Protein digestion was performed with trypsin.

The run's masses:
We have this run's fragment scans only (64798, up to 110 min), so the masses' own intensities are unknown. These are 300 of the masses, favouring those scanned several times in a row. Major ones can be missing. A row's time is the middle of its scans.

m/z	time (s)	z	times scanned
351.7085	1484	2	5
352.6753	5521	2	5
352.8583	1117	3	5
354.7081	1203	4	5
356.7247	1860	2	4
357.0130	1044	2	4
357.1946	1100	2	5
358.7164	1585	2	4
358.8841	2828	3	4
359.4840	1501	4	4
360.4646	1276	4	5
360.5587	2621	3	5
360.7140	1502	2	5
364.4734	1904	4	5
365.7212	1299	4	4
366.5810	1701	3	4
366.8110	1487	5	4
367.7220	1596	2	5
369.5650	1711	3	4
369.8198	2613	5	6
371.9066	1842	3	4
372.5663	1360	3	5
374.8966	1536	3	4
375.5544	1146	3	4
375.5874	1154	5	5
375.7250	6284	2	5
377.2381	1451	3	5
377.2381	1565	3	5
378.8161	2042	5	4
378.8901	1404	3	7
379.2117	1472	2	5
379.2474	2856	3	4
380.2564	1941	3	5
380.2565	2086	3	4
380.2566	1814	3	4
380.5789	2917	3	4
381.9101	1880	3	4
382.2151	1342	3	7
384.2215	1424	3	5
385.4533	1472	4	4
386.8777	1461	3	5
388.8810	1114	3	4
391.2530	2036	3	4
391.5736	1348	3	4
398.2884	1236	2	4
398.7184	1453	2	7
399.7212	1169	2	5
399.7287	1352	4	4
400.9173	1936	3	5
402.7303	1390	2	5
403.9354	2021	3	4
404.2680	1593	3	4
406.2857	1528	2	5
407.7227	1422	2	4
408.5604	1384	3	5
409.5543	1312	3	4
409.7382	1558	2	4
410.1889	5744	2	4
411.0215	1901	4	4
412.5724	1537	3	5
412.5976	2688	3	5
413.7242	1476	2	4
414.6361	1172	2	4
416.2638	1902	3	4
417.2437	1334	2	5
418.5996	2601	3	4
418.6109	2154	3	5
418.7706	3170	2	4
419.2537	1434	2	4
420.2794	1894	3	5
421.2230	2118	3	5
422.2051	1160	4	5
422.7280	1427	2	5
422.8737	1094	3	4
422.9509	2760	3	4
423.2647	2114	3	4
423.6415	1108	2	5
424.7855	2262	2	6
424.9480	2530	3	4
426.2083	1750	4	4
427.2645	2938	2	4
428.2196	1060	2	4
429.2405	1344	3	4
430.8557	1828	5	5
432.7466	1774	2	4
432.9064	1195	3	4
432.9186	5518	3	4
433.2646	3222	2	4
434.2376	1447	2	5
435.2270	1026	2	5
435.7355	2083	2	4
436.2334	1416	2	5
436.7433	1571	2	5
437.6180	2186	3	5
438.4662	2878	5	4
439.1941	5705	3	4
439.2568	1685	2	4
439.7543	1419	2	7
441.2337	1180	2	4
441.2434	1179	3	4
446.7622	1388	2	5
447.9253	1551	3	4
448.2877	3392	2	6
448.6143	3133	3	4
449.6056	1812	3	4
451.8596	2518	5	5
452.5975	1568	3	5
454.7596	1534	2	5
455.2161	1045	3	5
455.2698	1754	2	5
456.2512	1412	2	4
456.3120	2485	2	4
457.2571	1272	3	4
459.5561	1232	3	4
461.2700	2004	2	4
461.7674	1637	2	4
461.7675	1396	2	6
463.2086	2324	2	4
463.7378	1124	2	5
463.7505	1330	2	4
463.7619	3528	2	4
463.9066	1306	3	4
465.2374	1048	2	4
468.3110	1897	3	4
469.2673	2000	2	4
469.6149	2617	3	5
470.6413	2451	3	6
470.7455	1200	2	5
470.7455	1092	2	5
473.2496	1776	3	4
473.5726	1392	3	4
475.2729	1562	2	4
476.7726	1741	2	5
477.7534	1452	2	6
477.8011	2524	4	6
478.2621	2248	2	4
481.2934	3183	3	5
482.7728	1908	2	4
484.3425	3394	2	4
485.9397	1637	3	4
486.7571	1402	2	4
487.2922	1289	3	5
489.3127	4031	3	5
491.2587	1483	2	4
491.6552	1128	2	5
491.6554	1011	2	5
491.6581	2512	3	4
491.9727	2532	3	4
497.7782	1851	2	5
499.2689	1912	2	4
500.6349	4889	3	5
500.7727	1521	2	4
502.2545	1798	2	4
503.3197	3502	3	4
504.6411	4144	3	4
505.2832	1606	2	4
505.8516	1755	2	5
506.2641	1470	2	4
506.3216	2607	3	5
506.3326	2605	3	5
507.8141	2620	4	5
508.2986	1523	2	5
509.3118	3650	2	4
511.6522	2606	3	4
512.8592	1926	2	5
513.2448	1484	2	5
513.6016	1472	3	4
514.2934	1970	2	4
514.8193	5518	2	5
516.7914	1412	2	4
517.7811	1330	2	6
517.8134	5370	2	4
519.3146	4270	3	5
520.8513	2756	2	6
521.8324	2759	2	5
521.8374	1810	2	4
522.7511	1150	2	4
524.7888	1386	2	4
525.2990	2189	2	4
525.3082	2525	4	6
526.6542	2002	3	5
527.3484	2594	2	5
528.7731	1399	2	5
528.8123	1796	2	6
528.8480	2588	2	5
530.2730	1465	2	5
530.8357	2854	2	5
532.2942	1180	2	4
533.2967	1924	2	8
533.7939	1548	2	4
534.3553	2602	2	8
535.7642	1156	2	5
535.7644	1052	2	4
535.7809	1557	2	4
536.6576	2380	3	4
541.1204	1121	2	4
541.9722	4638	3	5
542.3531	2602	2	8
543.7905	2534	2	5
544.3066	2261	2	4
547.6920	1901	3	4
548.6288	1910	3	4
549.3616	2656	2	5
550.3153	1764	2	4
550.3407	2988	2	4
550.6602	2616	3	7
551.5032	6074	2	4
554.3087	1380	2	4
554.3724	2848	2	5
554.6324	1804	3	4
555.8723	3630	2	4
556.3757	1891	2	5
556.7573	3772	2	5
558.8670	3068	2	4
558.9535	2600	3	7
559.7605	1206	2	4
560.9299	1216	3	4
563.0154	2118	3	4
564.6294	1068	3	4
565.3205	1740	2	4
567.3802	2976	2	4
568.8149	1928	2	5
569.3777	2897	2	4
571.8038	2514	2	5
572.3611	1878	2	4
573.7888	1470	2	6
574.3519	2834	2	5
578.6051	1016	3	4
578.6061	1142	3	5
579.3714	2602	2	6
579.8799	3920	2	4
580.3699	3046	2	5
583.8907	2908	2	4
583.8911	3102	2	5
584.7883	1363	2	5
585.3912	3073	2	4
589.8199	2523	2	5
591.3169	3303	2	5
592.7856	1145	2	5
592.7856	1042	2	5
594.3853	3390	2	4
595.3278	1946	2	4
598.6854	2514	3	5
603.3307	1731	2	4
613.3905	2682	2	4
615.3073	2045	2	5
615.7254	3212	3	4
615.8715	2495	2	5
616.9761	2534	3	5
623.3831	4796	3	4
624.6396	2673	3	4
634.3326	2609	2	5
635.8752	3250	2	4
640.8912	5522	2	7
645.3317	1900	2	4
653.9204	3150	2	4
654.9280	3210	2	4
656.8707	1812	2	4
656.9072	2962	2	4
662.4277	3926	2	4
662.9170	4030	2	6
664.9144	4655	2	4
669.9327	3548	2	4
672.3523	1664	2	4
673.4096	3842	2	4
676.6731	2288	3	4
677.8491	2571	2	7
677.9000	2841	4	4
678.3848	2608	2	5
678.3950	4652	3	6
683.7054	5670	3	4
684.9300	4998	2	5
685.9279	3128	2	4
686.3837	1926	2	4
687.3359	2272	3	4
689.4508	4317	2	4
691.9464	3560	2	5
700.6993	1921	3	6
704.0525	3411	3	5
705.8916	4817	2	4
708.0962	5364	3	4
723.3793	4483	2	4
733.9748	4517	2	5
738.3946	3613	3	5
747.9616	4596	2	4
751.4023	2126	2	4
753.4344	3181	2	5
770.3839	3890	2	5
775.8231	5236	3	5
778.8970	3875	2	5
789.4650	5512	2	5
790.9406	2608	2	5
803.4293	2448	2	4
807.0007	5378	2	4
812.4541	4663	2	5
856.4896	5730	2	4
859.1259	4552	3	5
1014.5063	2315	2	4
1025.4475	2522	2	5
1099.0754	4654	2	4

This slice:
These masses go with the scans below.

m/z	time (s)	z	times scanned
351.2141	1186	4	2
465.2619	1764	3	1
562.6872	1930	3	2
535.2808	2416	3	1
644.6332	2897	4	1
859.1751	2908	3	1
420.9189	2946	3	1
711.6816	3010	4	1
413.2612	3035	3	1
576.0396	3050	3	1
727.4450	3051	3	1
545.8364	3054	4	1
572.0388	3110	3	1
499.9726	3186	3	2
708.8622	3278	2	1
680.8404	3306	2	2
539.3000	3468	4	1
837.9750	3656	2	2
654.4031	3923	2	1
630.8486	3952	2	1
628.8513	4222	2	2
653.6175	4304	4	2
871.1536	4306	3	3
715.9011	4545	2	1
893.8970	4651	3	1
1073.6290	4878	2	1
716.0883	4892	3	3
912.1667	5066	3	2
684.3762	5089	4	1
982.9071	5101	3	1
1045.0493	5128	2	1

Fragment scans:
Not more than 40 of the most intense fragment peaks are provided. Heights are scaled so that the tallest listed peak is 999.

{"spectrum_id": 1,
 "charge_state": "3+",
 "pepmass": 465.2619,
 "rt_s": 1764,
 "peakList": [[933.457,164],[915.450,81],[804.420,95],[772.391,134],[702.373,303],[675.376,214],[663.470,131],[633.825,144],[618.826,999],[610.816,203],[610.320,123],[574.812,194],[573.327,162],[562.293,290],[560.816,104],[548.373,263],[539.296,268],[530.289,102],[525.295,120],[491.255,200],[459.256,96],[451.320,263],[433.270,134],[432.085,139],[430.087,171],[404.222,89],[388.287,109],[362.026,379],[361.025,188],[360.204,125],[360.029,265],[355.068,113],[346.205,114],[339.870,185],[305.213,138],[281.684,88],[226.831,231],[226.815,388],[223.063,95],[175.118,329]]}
Peak identities: 175.118 (y1), 404.222 (y4), 491.255 (y5), 562.293 (y6), 675.376 (y7), 804.420 (y8), 933.457 (y9), 360.204 (b3 2+), 539.296 (b7 2+), 574.812 (b8 2+), 915.450 (y9-H2O), 573.327 (b2-NH3), 702.373 (b3-NH3), 530.289 (b7-H2O 2+), 459.256 (precursor-H2O 3+), 305.213 (whole tag)
ID: [+304.2071]-REELASSAAR (near certain, 99%)

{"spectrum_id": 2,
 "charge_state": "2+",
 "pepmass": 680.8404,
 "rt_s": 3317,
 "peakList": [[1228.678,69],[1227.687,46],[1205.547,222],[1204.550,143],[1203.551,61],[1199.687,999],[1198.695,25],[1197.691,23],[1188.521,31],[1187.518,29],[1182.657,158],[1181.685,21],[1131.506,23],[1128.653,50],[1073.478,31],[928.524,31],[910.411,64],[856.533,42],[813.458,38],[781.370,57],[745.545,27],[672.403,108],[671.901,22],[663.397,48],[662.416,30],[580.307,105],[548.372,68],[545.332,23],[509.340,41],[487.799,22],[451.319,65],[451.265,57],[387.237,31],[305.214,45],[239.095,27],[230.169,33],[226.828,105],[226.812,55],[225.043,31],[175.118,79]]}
Peak identities: 175.118 (y1), 451.265 (y3), 580.307 (y4), 781.370 (b4), 910.411 (b5), 1073.478 (b6), 305.214 (whole tag)
ID: [+304.2071]-TEMDEYIR (very likely, 90%)

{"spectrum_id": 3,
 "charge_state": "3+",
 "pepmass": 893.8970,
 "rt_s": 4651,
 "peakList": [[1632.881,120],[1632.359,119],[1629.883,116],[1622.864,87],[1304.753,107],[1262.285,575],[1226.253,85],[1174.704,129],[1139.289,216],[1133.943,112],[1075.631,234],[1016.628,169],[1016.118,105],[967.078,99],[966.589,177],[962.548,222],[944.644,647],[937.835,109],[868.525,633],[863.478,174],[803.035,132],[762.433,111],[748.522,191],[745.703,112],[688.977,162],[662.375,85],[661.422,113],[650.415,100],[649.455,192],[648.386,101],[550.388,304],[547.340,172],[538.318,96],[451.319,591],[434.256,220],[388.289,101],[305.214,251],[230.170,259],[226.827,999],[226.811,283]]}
Peak identities: 451.319 (y1), 550.388 (y2), 649.455 (y3), 748.522 (y4), 944.644 (y6), 688.977 (y7 2+), 803.035 (y9 2+), 434.256 (b1), 547.340 (b2), 648.386 (b3), 762.433 (b4), 863.478 (b5), 962.548 (b6), 1075.631 (b7), 1174.704 (b8), 868.525 (b10 2+), 966.589 (b12 2+), 1016.118 (b13 2+), 661.422 (VEK[+304.2071] internal), 305.214 (whole tag), 1016.628 (b13 2+ iso1)
ID: [+304.2071]-EITNTVIVEK[+304.2071]PVVVVK[+304.2071] (near certain, 99%)

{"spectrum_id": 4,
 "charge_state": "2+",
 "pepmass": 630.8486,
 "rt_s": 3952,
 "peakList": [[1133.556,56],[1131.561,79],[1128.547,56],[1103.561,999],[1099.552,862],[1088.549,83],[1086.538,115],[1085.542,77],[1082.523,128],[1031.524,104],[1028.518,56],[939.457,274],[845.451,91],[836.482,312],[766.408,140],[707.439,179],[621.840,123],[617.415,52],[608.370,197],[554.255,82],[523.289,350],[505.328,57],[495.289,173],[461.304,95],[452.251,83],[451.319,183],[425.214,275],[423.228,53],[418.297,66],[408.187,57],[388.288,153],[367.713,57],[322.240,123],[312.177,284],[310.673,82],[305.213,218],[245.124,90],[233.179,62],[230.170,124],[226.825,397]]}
Peak identities: 425.214 (y3), 554.255 (y4), 766.408 (y6), 495.289 (b1), 608.370 (b2), 707.439 (b3), 836.482 (b4), 245.124 (y2-NH3), 408.187 (y3-NH3), 621.840 (precursor-H2O 2+), 305.213 (whole tag)
ID: [+304.2071]-W[+3.9949]LVEYSR (very likely, 90%)

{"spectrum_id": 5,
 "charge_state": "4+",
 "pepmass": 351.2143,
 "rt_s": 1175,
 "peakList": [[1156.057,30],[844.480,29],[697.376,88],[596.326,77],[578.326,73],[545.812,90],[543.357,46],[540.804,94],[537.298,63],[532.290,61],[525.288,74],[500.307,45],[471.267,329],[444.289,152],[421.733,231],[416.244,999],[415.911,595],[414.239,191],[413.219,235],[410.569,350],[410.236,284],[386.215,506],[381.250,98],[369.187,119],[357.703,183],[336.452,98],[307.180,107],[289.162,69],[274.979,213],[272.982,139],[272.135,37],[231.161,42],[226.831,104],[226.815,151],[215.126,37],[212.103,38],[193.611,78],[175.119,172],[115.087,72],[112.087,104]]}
Peak identities: 175.119 (y1), 289.162 (y2), 386.215 (y3), 193.611 (y3 2+), 307.180 (y5 2+), 357.703 (y6 2+), 421.733 (y7 2+), 471.267 (y8 2+), 231.161 (b1 2+), 272.135 (y2-NH3), 369.187 (y3-NH3), 525.288 (y4-NH3), 596.326 (y5-NH3), 697.376 (y6-NH3), 413.219 (y7-NH3 2+), 543.357 (b2-NH3), 500.307 (b6-NH3 2+), 112.087 (Imm-R-NH3)
ID: [+304.2071]-RVQTARPNR (near certain, 99%)

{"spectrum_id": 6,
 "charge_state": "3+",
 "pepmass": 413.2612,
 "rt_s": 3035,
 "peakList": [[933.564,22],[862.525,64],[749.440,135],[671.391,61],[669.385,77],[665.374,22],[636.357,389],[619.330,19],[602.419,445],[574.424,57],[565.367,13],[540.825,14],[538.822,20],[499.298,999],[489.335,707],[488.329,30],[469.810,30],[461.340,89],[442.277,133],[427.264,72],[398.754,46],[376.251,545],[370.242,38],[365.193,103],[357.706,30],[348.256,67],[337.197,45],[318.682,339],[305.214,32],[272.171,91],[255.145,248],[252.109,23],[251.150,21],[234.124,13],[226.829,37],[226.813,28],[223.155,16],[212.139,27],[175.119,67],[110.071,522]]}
Peak identities: 175.119 (y1), 272.171 (y2), 442.277 (y4), 499.298 (y5), 636.357 (y6), 318.682 (y6 2+), 749.440 (y7), 862.525 (y8), 376.251 (b1), 489.335 (b2), 602.419 (b3), 370.242 (b4 2+), 398.754 (b5 2+), 427.264 (b6 2+), 255.145 (y2-NH3), 619.330 (y6-NH3), 348.256 (a1), 461.340 (a2), 574.424 (a3), 223.155 (LH-CO internal), 251.150 (LH internal), 252.109 (HGG internal), 365.193 (LHGG internal), 110.071 (Imm-H), 305.214 (whole tag)
ID: [+304.2071]-AILHGGIPR (near certain, 99%)

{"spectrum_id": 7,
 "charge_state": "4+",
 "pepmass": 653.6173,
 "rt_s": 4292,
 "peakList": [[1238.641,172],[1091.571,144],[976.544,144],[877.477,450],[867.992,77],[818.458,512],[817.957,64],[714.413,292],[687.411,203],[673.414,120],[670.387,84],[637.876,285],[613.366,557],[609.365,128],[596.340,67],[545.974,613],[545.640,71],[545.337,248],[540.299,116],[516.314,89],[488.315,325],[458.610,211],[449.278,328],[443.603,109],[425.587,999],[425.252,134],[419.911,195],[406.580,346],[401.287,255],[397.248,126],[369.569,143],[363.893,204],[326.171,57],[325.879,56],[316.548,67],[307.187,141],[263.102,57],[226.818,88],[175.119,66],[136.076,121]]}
Peak identities: 175.119 (y1), 401.287 (y3), 516.314 (y4), 613.366 (y5), 307.187 (y5 2+), 714.413 (y6), 877.477 (y7), 976.544 (y8), 1091.571 (y9), 1238.641 (y10), 488.315 (b3 2+), 325.879 (b3 3+), 545.337 (b4 2+), 363.893 (b4 3+), 609.365 (b5 2+), 406.580 (b5 3+), 637.876 (b6 2+), 425.587 (b6 3+), 687.411 (b7 2+), 458.610 (b7 3+), 818.458 (b9 2+), 545.974 (b9 3+), 867.992 (b10 2+), 596.340 (y5-NH3), 263.102 (FD internal), 326.171 (PDI internal), 136.076 (Imm-Y)
ID: [+304.2071]-K[+304.2071]THNQGVFDVYTPDILR (near certain, 99%)

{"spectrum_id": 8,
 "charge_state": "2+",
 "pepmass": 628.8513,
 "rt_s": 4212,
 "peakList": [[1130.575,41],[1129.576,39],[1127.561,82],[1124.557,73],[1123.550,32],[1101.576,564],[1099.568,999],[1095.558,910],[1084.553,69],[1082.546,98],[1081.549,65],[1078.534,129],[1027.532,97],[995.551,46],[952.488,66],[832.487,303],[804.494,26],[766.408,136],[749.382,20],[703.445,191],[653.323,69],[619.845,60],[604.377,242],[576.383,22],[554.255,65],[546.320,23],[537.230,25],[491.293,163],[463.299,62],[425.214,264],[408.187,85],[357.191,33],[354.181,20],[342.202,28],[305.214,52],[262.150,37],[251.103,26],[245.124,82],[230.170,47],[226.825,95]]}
Compared with scan 4, the neutral mass is about 3.99 Da lighter. Recurring here: that scan's y3, y4 and y6. Moved by the same mass: that scan's b1 to 491.293, b2 to 604.377, b3 to 703.445, b4 to 832.487.
Peak identities: 262.150 (y2), 425.214 (y3), 554.255 (y4), 653.323 (y5), 766.408 (y6), 491.293 (b1), 604.377 (b2), 703.445 (b3), 832.487 (b4), 995.551 (b5), 245.124 (y2-NH3), 408.187 (y3-NH3), 537.230 (y4-NH3), 749.382 (y6-NH3), 463.299 (a1), 576.383 (a2), 804.494 (a4), 619.845 (precursor-H2O 2+), 342.202 (LVE internal), 305.214 (whole tag)
ID: [+304.2071]-WLVEYSR (near certain, 99%)

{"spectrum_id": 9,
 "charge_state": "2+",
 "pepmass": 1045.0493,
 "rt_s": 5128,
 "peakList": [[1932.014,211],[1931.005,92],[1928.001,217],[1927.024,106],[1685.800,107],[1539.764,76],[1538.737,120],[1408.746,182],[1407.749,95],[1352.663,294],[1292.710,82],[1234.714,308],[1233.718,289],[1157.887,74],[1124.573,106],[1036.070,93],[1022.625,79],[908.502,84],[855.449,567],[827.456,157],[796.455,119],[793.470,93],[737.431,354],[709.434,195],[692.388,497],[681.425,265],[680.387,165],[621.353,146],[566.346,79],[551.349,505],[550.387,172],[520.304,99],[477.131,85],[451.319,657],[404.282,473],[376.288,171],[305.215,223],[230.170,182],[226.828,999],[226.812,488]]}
Peak identities: 451.319 (y1), 566.346 (y2), 680.387 (y3), 793.470 (y4), 908.502 (y5), 1124.573 (y7), 1352.663 (y9), 1538.737 (y10), 1685.800 (y11), 404.282 (b1), 551.349 (b2), 737.431 (b3), 376.288 (a1), 709.434 (a3), 305.215 (whole tag)
ID: [+304.2071]-VFWPMSEDINDK[+304.2071] (near certain, 99%)
Another precursor seems to contribute: [+304.2071]-GGTTAYPNLLDMVK[+304.2071] (2+, m/z 1044.59): 520.304 (b3), 550.387 (y2), 621.353 (b4), 681.425 (y3), 692.388 (b5), 796.455 (y4), 855.449 (b6), 1022.625 (y6), 1233.718 (y8), 1292.710 (b10)

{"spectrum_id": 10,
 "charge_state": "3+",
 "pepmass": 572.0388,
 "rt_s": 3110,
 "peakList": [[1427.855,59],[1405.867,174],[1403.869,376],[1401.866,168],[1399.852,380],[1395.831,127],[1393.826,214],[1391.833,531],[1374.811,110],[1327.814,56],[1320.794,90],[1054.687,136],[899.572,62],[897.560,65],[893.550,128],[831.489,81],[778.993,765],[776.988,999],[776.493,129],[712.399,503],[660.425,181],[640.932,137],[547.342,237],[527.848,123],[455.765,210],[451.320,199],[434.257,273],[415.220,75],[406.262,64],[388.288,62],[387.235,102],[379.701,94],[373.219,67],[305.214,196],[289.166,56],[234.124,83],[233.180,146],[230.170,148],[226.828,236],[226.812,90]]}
Peak identities: 451.320 (y1), 1054.687 (y4), 527.848 (y4 2+), 640.932 (y6 2+), 434.257 (b1), 547.342 (b2), 660.425 (b3), 831.489 (b5), 406.262 (a1), 305.214 (whole tag)
ID: [+304.2071]-ELIGNK[+304.2071]K[+304.2071] (near certain, 98%)

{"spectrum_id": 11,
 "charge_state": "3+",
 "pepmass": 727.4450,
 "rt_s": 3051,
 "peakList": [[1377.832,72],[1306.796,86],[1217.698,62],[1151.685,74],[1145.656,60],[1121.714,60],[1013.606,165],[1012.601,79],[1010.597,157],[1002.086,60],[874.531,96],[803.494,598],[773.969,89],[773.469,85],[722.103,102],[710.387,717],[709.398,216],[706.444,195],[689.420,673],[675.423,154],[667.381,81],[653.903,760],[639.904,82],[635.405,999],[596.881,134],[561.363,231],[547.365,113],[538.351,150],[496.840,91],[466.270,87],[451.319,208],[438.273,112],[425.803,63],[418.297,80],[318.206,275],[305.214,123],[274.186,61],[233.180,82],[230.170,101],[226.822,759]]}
Peak identities: 451.319 (y1), 538.351 (y2), 635.405 (y3), 318.206 (y3 2+), 706.444 (y4), 803.494 (y5), 874.531 (y6), 418.297 (b1), 425.803 (b2 2+), 496.840 (b4 2+), 1121.714 (b5), 561.363 (b5 2+), 596.881 (b6 2+), 1306.796 (b7), 653.903 (b7 2+), 1377.832 (b8), 689.420 (b8 2+), 773.469 (b10 2+), 305.214 (whole tag), 773.969 (b10 2+ iso1)
ID: [+304.2071]-LK[+304.2071]AAEANAPAPSK[+304.2071] (near certain, 99%)

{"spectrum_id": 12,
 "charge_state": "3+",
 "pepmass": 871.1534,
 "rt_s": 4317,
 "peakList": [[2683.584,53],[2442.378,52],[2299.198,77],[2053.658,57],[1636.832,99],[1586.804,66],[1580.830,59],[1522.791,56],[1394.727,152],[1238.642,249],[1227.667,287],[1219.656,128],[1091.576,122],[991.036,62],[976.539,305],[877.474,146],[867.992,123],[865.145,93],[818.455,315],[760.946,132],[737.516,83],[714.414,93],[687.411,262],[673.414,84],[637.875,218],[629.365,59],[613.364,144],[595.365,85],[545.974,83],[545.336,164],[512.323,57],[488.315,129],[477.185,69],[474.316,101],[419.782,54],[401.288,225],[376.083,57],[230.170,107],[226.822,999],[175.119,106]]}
The same neutral mass as scan 7, at another charge and at about the same time. Recurring here: that scan's y1, y3, y5, y6, y7, y8, y9 and y10.
Peak identities: 175.119 (y1), 401.288 (y3), 613.364 (y5), 714.414 (y6), 877.474 (y7), 976.539 (y8), 1091.576 (y9), 1238.642 (y10), 1394.727 (y12), 1522.791 (y13), 1636.832 (y14), 737.516 (b1), 419.782 (b2 2+), 488.315 (b3 2+), 545.336 (b4 2+), 637.875 (b6 2+), 687.411 (b7 2+), 760.946 (b8 2+), 818.455 (b9 2+), 867.992 (b10 2+), 629.365 (b6-NH3 2+), 991.036 (b12-H2O 2+), 865.145 (precursor-H2O 3+)
ID: [+304.2071]-K[+304.2071]THNQGVFDVYTPDILR (near certain, 99%)

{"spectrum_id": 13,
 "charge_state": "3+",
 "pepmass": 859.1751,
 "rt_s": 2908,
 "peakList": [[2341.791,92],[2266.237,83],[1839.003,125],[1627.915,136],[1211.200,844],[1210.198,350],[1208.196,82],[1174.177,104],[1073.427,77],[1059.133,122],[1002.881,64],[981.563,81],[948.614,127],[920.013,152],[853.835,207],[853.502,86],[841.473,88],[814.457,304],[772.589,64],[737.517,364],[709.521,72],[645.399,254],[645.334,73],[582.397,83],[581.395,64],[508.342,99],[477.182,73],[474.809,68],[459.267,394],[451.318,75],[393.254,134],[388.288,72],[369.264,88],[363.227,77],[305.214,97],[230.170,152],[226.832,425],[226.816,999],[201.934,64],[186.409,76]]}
Peak identities: 459.267 (y4), 645.334 (y6), 1627.915 (y12), 814.457 (y12 2+), 1839.003 (y14), 920.013 (y14 2+), 737.517 (b1), 369.264 (b1 2+), 948.614 (b3), 474.809 (b3 2+), 1059.133 (b11 2+), 709.521 (a1), 853.502 (precursor-NH3 3+), 305.214 (whole tag), 853.835 (precursor-NH3 3+ iso1)
ID: [+304.2071]-K[+304.2071]PNPPIK[+304.2071]NEADNGLR (very likely, 90%)

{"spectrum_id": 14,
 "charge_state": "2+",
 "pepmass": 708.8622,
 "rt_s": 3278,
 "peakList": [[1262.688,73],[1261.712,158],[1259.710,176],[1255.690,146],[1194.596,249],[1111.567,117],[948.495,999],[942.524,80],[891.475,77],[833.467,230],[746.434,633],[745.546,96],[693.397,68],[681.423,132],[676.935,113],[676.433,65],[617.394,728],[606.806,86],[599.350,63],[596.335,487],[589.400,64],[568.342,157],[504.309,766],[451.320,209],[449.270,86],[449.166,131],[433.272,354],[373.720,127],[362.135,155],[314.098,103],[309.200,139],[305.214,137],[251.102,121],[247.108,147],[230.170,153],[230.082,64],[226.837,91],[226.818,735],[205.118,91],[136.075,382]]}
Peak identities: 205.118 (y2), 433.272 (b1), 504.309 (b2), 617.394 (b3), 746.434 (b4), 833.467 (b5), 948.495 (b6), 1111.567 (b7), 1194.596 (b8-H2O), 589.400 (a3), 136.075 (Imm-Y), 305.214 (whole tag)
ID: [+304.2071]-QALESDYTVS (near certain, 99%)

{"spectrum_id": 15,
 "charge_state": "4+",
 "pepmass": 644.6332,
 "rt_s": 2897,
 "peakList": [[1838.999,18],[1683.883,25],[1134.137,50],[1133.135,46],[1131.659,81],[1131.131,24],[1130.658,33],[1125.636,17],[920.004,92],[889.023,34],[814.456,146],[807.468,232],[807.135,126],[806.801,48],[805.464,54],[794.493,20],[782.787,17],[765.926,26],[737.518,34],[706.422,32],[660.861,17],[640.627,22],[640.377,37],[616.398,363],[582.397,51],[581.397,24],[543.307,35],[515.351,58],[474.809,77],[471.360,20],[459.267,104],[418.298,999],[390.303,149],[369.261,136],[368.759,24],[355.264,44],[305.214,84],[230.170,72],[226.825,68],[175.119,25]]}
The same neutral mass as scan 13, in a different charge state and at about the same time. The peaks in common include that scan's b1, b1 2+, b3 2+, y4, y12 2+, y14 and y14 2+.
Peak identities: 175.119 (y1), 459.267 (y4), 660.861 (y9 2+), 765.926 (y11 2+), 814.456 (y12 2+), 543.307 (y12 3+), 1838.999 (y14), 920.004 (y14 2+), 737.518 (b1), 369.261 (b1 2+), 474.809 (b3 2+), 706.422 (b11 3+), 640.377 (precursor-NH3 4+), 305.214 (whole tag), 640.627 (precursor-NH3 4+ iso1)
ID: [+304.2071]-K[+304.2071]PNPPIK[+304.2071]NEADNGLR (very likely, 90%)

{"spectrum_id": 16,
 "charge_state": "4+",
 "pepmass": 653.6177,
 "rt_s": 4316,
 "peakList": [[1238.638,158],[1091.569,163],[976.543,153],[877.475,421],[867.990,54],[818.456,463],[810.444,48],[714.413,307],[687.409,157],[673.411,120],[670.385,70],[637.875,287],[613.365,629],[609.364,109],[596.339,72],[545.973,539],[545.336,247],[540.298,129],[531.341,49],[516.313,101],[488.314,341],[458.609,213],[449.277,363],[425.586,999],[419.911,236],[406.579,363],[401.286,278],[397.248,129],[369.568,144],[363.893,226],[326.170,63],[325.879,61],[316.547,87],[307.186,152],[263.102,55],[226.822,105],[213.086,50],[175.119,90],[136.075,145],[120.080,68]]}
Same precursor as scan 7 and at about the same time. Shared peaks include scan 7's y4, y5, y5 2+, y6, y7, y8, y9 and y10.
Peak identities: 175.119 (y1), 401.286 (y3), 516.313 (y4), 613.365 (y5), 307.186 (y5 2+), 714.413 (y6), 877.475 (y7), 976.543 (y8), 1091.569 (y9), 1238.638 (y10), 488.314 (b3 2+), 325.879 (b3 3+), 545.336 (b4 2+), 363.893 (b4 3+), 609.364 (b5 2+), 406.579 (b5 3+), 637.875 (b6 2+), 425.586 (b6 3+), 687.409 (b7 2+), 458.609 (b7 3+), 818.456 (b9 2+), 545.973 (b9 3+), 867.990 (b10 2+), 596.339 (y5-NH3), 213.086 (PD internal), 263.102 (FD internal), 326.170 (PDI internal), 120.080 (Imm-F), 136.075 (Imm-Y)
ID: [+304.2071]-K[+304.2071]THNQGVFDVYTPDILR (near certain, 99%)

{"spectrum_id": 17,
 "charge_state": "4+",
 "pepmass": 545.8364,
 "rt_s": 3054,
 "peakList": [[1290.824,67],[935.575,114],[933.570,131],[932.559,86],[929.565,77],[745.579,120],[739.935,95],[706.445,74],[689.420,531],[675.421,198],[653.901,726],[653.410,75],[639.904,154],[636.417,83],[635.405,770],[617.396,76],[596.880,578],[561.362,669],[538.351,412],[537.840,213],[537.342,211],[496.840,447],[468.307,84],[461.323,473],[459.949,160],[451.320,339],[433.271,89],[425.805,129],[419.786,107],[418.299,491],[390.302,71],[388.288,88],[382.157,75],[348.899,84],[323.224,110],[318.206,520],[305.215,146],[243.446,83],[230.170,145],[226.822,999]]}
Same neutral mass as scan 11, at another charge and at about the same time. The peaks in common include scan 11's b6 2+, b7 2+, b8 2+, y1, y2, y3, y3 2+ and y4.
Peak identities: 451.320 (y1), 538.351 (y2), 635.405 (y3), 318.206 (y3 2+), 706.445 (y4), 418.299 (b1), 425.805 (b2 2+), 461.323 (b3 2+), 496.840 (b4 2+), 561.362 (b5 2+), 596.880 (b6 2+), 653.901 (b7 2+), 689.420 (b8 2+), 617.396 (y3-H2O), 390.302 (a1), 305.215 (whole tag)
ID: [+304.2071]-LK[+304.2071]AAEANAPAPSK[+304.2071] (near certain, 99%)

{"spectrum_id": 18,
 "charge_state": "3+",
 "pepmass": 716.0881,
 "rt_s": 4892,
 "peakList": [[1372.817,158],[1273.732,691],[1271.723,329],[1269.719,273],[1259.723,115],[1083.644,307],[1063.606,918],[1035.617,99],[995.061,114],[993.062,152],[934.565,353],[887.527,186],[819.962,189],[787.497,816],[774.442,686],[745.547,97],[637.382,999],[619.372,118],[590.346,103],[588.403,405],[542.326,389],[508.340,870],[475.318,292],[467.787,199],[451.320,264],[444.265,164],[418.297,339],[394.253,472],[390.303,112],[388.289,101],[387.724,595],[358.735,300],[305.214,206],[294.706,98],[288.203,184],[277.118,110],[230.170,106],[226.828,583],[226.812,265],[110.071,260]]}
Peak identities: 451.320 (y1), 508.340 (y2), 637.382 (y3), 774.442 (y4), 387.724 (y4 2+), 887.527 (y5), 444.265 (y5 2+), 1083.644 (y7), 542.326 (y7 2+), 418.297 (b1), 475.318 (b2), 588.403 (b3), 787.497 (b5), 934.565 (b6), 1063.606 (b7), 1259.723 (b9), 1372.817 (b10), 819.962 (b12 2+), 619.372 (y3-H2O), 390.303 (a1), 1035.617 (a7), 277.118 (FE internal), 110.071 (Imm-H), 305.214 (whole tag)
ID: [+304.2071]-LGIQAFEPVLHEGK[+304.2071] (near certain, 99%)

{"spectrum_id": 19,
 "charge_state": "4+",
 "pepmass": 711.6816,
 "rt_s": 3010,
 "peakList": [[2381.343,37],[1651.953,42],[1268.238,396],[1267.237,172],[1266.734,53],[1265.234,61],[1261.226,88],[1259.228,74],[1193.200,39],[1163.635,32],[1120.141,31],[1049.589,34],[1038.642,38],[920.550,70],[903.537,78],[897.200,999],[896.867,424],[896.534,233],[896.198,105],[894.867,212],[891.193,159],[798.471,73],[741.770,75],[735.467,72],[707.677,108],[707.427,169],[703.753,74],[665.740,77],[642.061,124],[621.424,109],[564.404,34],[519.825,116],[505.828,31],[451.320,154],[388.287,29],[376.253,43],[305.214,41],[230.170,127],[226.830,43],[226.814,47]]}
Peak identities: 451.320 (y1), 564.404 (y2), 621.424 (y3), 735.467 (y4), 920.550 (y6), 1049.589 (y7), 1163.635 (y8), 798.471 (y9 2+), 903.537 (y11 2+), 376.253 (b1), 1038.642 (b4), 519.825 (b4 2+), 642.061 (b9 3+), 665.740 (b10 3+), 703.753 (b11 3+), 741.770 (b12 3+), 707.427 (precursor-NH3 4+), 305.214 (whole tag), 707.677 (precursor-NH3 4+ iso1)
ID: [+304.2071]-ATK[+304.2071]EPIK[+304.2071]NEANNGLK[+304.2071] (near certain, 99%)

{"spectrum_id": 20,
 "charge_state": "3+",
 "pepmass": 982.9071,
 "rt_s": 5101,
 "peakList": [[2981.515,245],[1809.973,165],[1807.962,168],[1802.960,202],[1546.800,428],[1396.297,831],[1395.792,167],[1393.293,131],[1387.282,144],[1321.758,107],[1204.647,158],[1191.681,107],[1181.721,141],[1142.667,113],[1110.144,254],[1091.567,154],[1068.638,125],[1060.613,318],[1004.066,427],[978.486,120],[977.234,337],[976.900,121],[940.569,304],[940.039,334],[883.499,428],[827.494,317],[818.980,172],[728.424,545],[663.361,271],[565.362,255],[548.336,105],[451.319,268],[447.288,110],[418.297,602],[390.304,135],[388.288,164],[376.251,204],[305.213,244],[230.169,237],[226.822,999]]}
Peak identities: 451.319 (y1), 565.362 (y2), 728.424 (y3), 827.494 (y4), 940.569 (y5), 1068.638 (y6), 1181.721 (y7), 376.251 (b1), 447.288 (b2), 548.336 (b3), 663.361 (b4), 978.486 (b8), 1091.567 (b9), 1204.647 (b10), 818.980 (b11 2+), 883.499 (b12 2+), 940.039 (b13 2+), 1004.066 (b14 2+), 1060.613 (b15 2+), 1110.144 (b16 2+), 1191.681 (b17 2+), 976.900 (precursor-H2O 3+), 977.234 (precursor-NH3 3+), 305.213 (whole tag)
ID: [+304.2071]-AATDNGGSLIK[+304.2071]ELQLVYNK[+304.2071] (near certain, 99%)

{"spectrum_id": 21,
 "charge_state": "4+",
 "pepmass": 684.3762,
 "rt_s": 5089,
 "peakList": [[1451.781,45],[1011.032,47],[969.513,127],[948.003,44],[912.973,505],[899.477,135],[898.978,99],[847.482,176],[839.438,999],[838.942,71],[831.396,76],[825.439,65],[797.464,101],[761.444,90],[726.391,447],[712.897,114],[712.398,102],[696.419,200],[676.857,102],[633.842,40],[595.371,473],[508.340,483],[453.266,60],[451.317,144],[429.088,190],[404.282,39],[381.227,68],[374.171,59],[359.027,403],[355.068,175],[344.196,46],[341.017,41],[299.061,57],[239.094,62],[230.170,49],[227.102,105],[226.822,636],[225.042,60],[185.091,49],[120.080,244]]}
Peak identities: 451.317 (y1), 508.340 (y2), 595.371 (y3), 696.419 (y4), 797.464 (y5), 404.282 (b1), 847.482 (b6), 676.857 (b10 2+), 1451.781 (b11), 726.391 (b11 2+), 839.438 (b13 2+), 912.973 (b14 2+), 969.513 (b15 2+), 633.842 (y9-NH3 2+), 1011.032 (b16-H2O 2+), 227.102 (PE internal), 374.171 (PEF internal), 120.080 (Imm-F)
ID: [+304.2071]-VSGLADFRDSVPEFLTTSGK[+304.2071] (near certain, 99%)

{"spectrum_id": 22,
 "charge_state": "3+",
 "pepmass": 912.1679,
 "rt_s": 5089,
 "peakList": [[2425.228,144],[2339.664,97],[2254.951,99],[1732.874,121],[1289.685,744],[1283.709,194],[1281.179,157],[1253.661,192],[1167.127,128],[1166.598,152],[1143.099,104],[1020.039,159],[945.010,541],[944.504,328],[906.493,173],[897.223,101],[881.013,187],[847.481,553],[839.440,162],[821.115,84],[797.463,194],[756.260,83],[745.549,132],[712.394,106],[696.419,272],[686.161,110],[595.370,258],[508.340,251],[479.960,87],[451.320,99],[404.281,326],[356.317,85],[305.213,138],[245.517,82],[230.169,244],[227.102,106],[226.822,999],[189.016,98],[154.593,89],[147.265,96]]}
The same neutral mass as scan 21, in a different charge state and at about the same time. Shared peaks include scan 21's b1, b6, b13 2+, y1, y2, y3, y4 and y5.
Peak identities: 451.320 (y1), 508.340 (y2), 595.370 (y3), 696.419 (y4), 797.463 (y5), 1283.709 (y9), 944.504 (y14 2+), 404.281 (b1), 847.481 (b6), 839.440 (b13 2+), 1020.039 (b16 2+), 906.493 (precursor-NH3 3+), 305.213 (whole tag), 945.010 (y14 2+ iso1)
ID: [+304.2071]-VSGLADFRDSVPEFLTTSGK[+304.2071] (very likely, 90%)

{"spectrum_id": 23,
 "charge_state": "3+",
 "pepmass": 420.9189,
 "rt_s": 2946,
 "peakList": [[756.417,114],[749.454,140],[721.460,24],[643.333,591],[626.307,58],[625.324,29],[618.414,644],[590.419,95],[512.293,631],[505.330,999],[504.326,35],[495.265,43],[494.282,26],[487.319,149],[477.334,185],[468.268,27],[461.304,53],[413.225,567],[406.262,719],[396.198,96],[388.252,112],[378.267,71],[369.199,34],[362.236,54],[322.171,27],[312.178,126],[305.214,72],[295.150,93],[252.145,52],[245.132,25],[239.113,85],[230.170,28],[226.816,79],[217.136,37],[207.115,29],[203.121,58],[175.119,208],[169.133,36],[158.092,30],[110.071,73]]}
Peak identities: 175.119 (y1), 312.178 (y2), 413.225 (y3), 207.115 (y3 2+), 512.293 (y4), 643.333 (y5), 322.171 (y5 2+), 756.417 (y6), 406.262 (b1), 505.330 (b2), 618.414 (b3), 749.454 (b4), 158.092 (y1-NH3), 295.150 (y2-NH3), 396.198 (y3-NH3), 494.282 (y4-H2O), 495.265 (y4-NH3), 625.324 (y5-H2O), 626.307 (y5-NH3), 487.319 (b2-H2O), 378.267 (a1), 477.334 (a2), 590.419 (a3), 721.460 (a4), 217.136 (LM-CO internal), 239.113 (TH internal), 245.132 (LM internal), 110.071 (Imm-H), 305.214 (whole tag)
ID: [+304.2071]-TVLMVTHR (near certain, 99%)

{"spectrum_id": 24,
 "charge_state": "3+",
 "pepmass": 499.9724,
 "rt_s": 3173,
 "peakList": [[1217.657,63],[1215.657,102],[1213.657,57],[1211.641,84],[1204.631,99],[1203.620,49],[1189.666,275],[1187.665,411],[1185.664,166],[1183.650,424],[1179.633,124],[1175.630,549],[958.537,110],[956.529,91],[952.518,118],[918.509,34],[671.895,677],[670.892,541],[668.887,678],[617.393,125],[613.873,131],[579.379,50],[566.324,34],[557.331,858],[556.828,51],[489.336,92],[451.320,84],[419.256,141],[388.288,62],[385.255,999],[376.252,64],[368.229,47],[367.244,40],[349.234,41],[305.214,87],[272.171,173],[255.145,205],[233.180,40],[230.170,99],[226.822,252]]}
Peak identities: 272.171 (y2), 385.255 (y3), 419.256 (b1), 566.324 (b2), 557.331 (b4 2+), 613.873 (b5 2+), 255.145 (y2-NH3), 367.244 (y3-H2O), 368.229 (y3-NH3), 305.214 (whole tag)
ID: [+304.2071]-NFK[+304.2071]DLPR (toss-up, 55%)

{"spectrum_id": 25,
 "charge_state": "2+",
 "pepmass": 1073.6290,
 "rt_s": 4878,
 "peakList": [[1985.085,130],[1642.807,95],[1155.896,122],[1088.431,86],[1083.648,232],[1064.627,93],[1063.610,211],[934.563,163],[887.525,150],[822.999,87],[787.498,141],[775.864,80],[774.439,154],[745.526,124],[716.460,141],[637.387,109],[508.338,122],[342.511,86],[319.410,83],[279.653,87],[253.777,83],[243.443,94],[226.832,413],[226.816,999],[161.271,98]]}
Same neutral mass as scan 18, at another charge and at about the same time. Recurring here: that scan's b5, b6, b7, y2, y3, y4, y5 and y7.
Peak identities: 508.338 (y2), 637.387 (y3), 774.439 (y4), 887.525 (y5), 1083.648 (y7), 716.460 (b4), 787.498 (b5), 934.563 (b6), 1063.610 (b7), 1064.627 (precursor-H2O 2+)
ID: [+304.2071]-LGIQAFEPVLHEGK[+304.2071] (near certain, 99%)

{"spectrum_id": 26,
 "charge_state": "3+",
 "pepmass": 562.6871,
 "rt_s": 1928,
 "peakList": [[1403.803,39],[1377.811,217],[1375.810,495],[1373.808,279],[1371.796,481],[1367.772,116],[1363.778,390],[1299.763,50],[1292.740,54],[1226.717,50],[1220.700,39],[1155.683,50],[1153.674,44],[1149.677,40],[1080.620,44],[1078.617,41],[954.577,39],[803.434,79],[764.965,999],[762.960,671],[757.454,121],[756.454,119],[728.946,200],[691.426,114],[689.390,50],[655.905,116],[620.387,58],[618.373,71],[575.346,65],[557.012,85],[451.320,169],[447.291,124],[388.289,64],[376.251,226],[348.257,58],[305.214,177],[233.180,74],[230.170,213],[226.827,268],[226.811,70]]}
Peak identities: 451.320 (y1), 620.387 (y5 2+), 655.905 (y6 2+), 376.251 (b1), 447.291 (b2), 575.346 (b3), 689.390 (b4), 803.434 (b5), 618.373 (b6 2+), 348.257 (a1), 557.012 (precursor-NH3 3+), 305.214 (whole tag)
ID: [+304.2071]-AAQNNK[+304.2071]K[+304.2071] (near certain, 99%)

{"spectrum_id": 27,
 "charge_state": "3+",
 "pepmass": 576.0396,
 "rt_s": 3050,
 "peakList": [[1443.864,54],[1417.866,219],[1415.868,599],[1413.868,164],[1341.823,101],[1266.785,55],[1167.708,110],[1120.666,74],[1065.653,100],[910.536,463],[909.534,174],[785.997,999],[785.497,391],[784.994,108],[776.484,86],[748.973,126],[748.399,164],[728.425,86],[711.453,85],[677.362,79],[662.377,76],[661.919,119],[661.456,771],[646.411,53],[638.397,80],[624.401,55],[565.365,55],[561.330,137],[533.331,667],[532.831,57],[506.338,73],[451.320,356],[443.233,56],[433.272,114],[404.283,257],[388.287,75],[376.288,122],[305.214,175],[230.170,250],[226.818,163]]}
Peak identities: 451.320 (y1), 661.456 (y3), 776.484 (y4), 661.919 (y7 2+), 404.283 (b1), 1065.653 (b5), 533.331 (b5 2+), 638.397 (b7 2+), 624.401 (y6-H2O 2+), 376.288 (a1), 662.377 (GGK[+304.2071]D internal), 305.214 (whole tag)
ID: [+304.2071]-VGGK[+304.2071]DPIK[+304.2071] (very likely, 95%)

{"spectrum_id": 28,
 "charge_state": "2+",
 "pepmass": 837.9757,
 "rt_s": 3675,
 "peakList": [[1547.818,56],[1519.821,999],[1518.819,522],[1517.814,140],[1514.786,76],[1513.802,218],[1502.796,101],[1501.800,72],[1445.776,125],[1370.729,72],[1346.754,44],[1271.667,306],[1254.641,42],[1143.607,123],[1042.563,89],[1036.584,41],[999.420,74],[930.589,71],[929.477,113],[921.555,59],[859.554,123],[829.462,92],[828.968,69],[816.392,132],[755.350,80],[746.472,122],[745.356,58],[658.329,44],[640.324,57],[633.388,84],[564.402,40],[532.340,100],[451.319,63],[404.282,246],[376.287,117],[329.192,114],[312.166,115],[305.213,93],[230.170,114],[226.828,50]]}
Peak identities: 329.192 (y3), 658.329 (y6), 745.356 (y7), 816.392 (y8), 929.477 (y9), 1042.563 (y10), 1143.607 (y11), 1271.667 (y12), 404.282 (b1), 532.340 (b2), 633.388 (b3), 746.472 (b4), 859.554 (b5), 930.589 (b6), 1346.754 (b10), 312.166 (y3-NH3), 1254.641 (y12-NH3), 376.287 (a1), 828.968 (precursor-H2O 2+), 829.462 (precursor-NH3 2+), 305.213 (whole tag)
ID: [+304.2071]-VQTLLASQSNPGR (near certain, 99%)
Another precursor seems to contribute: [+304.2071]-GYDDEDILK[+304.2071] (2+, m/z 838.45): 451.319 (y1), 564.402 (y2), 640.324 (b3), 755.350 (b4), 921.555 (y5), 999.420 (b6), 1036.584 (y6)

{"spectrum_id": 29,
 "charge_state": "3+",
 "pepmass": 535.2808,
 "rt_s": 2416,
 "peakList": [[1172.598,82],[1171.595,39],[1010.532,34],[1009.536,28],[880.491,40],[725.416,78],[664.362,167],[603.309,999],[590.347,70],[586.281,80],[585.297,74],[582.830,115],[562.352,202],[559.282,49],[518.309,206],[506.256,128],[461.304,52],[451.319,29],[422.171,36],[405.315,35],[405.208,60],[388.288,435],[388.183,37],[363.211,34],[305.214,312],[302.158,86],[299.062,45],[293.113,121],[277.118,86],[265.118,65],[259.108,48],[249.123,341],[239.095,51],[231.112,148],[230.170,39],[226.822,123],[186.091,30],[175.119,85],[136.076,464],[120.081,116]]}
Peak identities: 175.119 (y1), 405.208 (y3), 506.256 (y4), 603.309 (y5), 302.158 (y5 2+), 518.309 (y6 2+), 582.830 (y7 2+), 664.362 (y8 2+), 277.118 (b2), 388.183 (y3-NH3), 585.297 (y5-H2O), 586.281 (y5-NH3), 259.108 (b2-H2O), 422.171 (b3-H2O), 249.123 (a2), 265.118 (YE-CO internal), 293.113 (YE internal), 562.352 (EK[+304.2071] internal), 725.416 (YEK[+304.2071] internal), 120.081 (Imm-F), 136.076 (Imm-Y), 305.214 (whole tag)
ID: EFYEK[+304.2071]PTTER (near certain, 99%)

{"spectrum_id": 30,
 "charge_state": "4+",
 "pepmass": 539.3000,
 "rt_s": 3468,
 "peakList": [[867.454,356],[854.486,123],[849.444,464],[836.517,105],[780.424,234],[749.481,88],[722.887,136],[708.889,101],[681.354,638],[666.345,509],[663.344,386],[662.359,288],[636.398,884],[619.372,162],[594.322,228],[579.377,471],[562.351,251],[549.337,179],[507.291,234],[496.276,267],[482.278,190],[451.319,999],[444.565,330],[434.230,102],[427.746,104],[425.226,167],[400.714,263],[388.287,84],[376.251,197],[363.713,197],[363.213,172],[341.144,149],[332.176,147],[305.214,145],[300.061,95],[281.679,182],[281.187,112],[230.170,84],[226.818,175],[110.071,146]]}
Peak identities: 451.319 (y1), 579.377 (y2), 549.337 (b2), 854.486 (b5), 427.746 (b5 2+), 496.276 (b6 2+), 666.345 (b9 2+), 444.565 (b9 3+), 722.887 (b10 2+), 562.351 (y2-NH3), 281.679 (y2-NH3 2+), 341.144 (PQD internal), 110.071 (Imm-H), 305.214 (whole tag)
ID: [+304.2071]-MLPHAHPQDLMQK[+304.2071] (near certain, 99%)

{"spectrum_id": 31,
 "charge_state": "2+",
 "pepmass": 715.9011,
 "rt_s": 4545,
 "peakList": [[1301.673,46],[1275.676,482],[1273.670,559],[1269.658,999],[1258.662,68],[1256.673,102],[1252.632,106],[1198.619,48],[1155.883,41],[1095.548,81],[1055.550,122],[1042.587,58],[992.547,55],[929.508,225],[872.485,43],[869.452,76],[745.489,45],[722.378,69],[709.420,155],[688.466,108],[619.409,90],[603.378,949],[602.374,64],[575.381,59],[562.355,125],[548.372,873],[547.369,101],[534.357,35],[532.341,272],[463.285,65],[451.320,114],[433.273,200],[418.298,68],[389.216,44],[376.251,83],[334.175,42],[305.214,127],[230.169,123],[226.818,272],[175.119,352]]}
Peak identities: 175.119 (y1), 389.216 (y3), 722.378 (y6), 869.452 (y7), 1055.550 (y9), 376.251 (b1), 463.285 (b2), 562.355 (b3), 709.420 (b4), 872.485 (b5), 929.508 (b6), 1042.587 (b7), 1256.673 (b9), 534.357 (a3), 334.175 (SVF internal), 305.214 (whole tag)
ID: [+304.2071]-ASVFYGIVDR (near certain, 99%)

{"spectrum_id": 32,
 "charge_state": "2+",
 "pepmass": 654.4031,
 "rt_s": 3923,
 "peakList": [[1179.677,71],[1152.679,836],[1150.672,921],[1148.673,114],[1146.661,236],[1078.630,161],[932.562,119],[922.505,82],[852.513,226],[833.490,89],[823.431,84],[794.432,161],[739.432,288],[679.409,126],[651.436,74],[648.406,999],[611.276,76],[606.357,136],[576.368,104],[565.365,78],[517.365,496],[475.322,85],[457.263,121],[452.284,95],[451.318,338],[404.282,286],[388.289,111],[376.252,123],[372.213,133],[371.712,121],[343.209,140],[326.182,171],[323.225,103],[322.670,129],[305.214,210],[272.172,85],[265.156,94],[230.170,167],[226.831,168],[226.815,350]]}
Peak identities: 343.209 (y3), 833.490 (y7), 932.562 (y8), 376.252 (b1), 475.322 (b2), 576.368 (b3), 739.432 (b4), 852.513 (b5), 326.182 (y3-NH3), 305.214 (whole tag)
ID: [+304.2071]-AVTYIIPAR (near certain, 99%)

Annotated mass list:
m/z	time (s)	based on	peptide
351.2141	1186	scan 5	[+304.2071]-RVQTARPNR
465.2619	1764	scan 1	[+304.2071]-REELASSAAR
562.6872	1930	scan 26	[+304.2071]-AAQNNK[+304.2071]K[+304.2071]
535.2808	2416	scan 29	EFYEK[+304.2071]PTTER
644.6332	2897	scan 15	[+304.2071]-K[+304.2071]PNPPIK[+304.2071]NEADNGLR
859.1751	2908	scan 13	[+304.2071]-K[+304.2071]PNPPIK[+304.2071]NEADNGLR
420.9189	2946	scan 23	[+304.2071]-TVLMVTHR
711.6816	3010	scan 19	[+304.2071]-ATK[+304.2071]EPIK[+304.2071]NEANNGLK[+304.2071]
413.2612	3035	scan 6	[+304.2071]-AILHGGIPR
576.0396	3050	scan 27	[+304.2071]-VGGK[+304.2071]DPIK[+304.2071]
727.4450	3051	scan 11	[+304.2071]-LK[+304.2071]AAEANAPAPSK[+304.2071]
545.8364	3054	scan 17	[+304.2071]-LK[+304.2071]AAEANAPAPSK[+304.2071]
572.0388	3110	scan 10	[+304.2071]-ELIGNK[+304.2071]K[+304.2071]
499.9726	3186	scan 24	[+304.2071]-NFK[+304.2071]DLPR (uncertain)
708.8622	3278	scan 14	[+304.2071]-QALESDYTVS
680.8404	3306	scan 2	[+304.2071]-TEMDEYIR
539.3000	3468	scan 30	[+304.2071]-MLPHAHPQDLMQK[+304.2071]
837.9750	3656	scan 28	[+304.2071]-VQTLLASQSNPGR
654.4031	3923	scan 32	[+304.2071]-AVTYIIPAR
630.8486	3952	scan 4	[+304.2071]-W[+3.9949]LVEYSR
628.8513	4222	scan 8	[+304.2071]-WLVEYSR
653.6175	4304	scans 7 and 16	[+304.2071]-K[+304.2071]THNQGVFDVYTPDILR
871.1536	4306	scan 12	[+304.2071]-K[+304.2071]THNQGVFDVYTPDILR
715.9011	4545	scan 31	[+304.2071]-ASVFYGIVDR
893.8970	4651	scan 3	[+304.2071]-EITNTVIVEK[+304.2071]PVVVVK[+304.2071]
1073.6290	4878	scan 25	[+304.2071]-LGIQAFEPVLHEGK[+304.2071]
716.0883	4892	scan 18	[+304.2071]-LGIQAFEPVLHEGK[+304.2071]
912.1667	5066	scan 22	[+304.2071]-VSGLADFRDSVPEFLTTSGK[+304.2071]
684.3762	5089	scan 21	[+304.2071]-VSGLADFRDSVPEFLTTSGK[+304.2071]
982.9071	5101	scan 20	[+304.2071]-AATDNGGSLIK[+304.2071]ELQLVYNK[+304.2071]
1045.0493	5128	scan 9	[+304.2071]-VFWPMSEDINDK[+304.2071]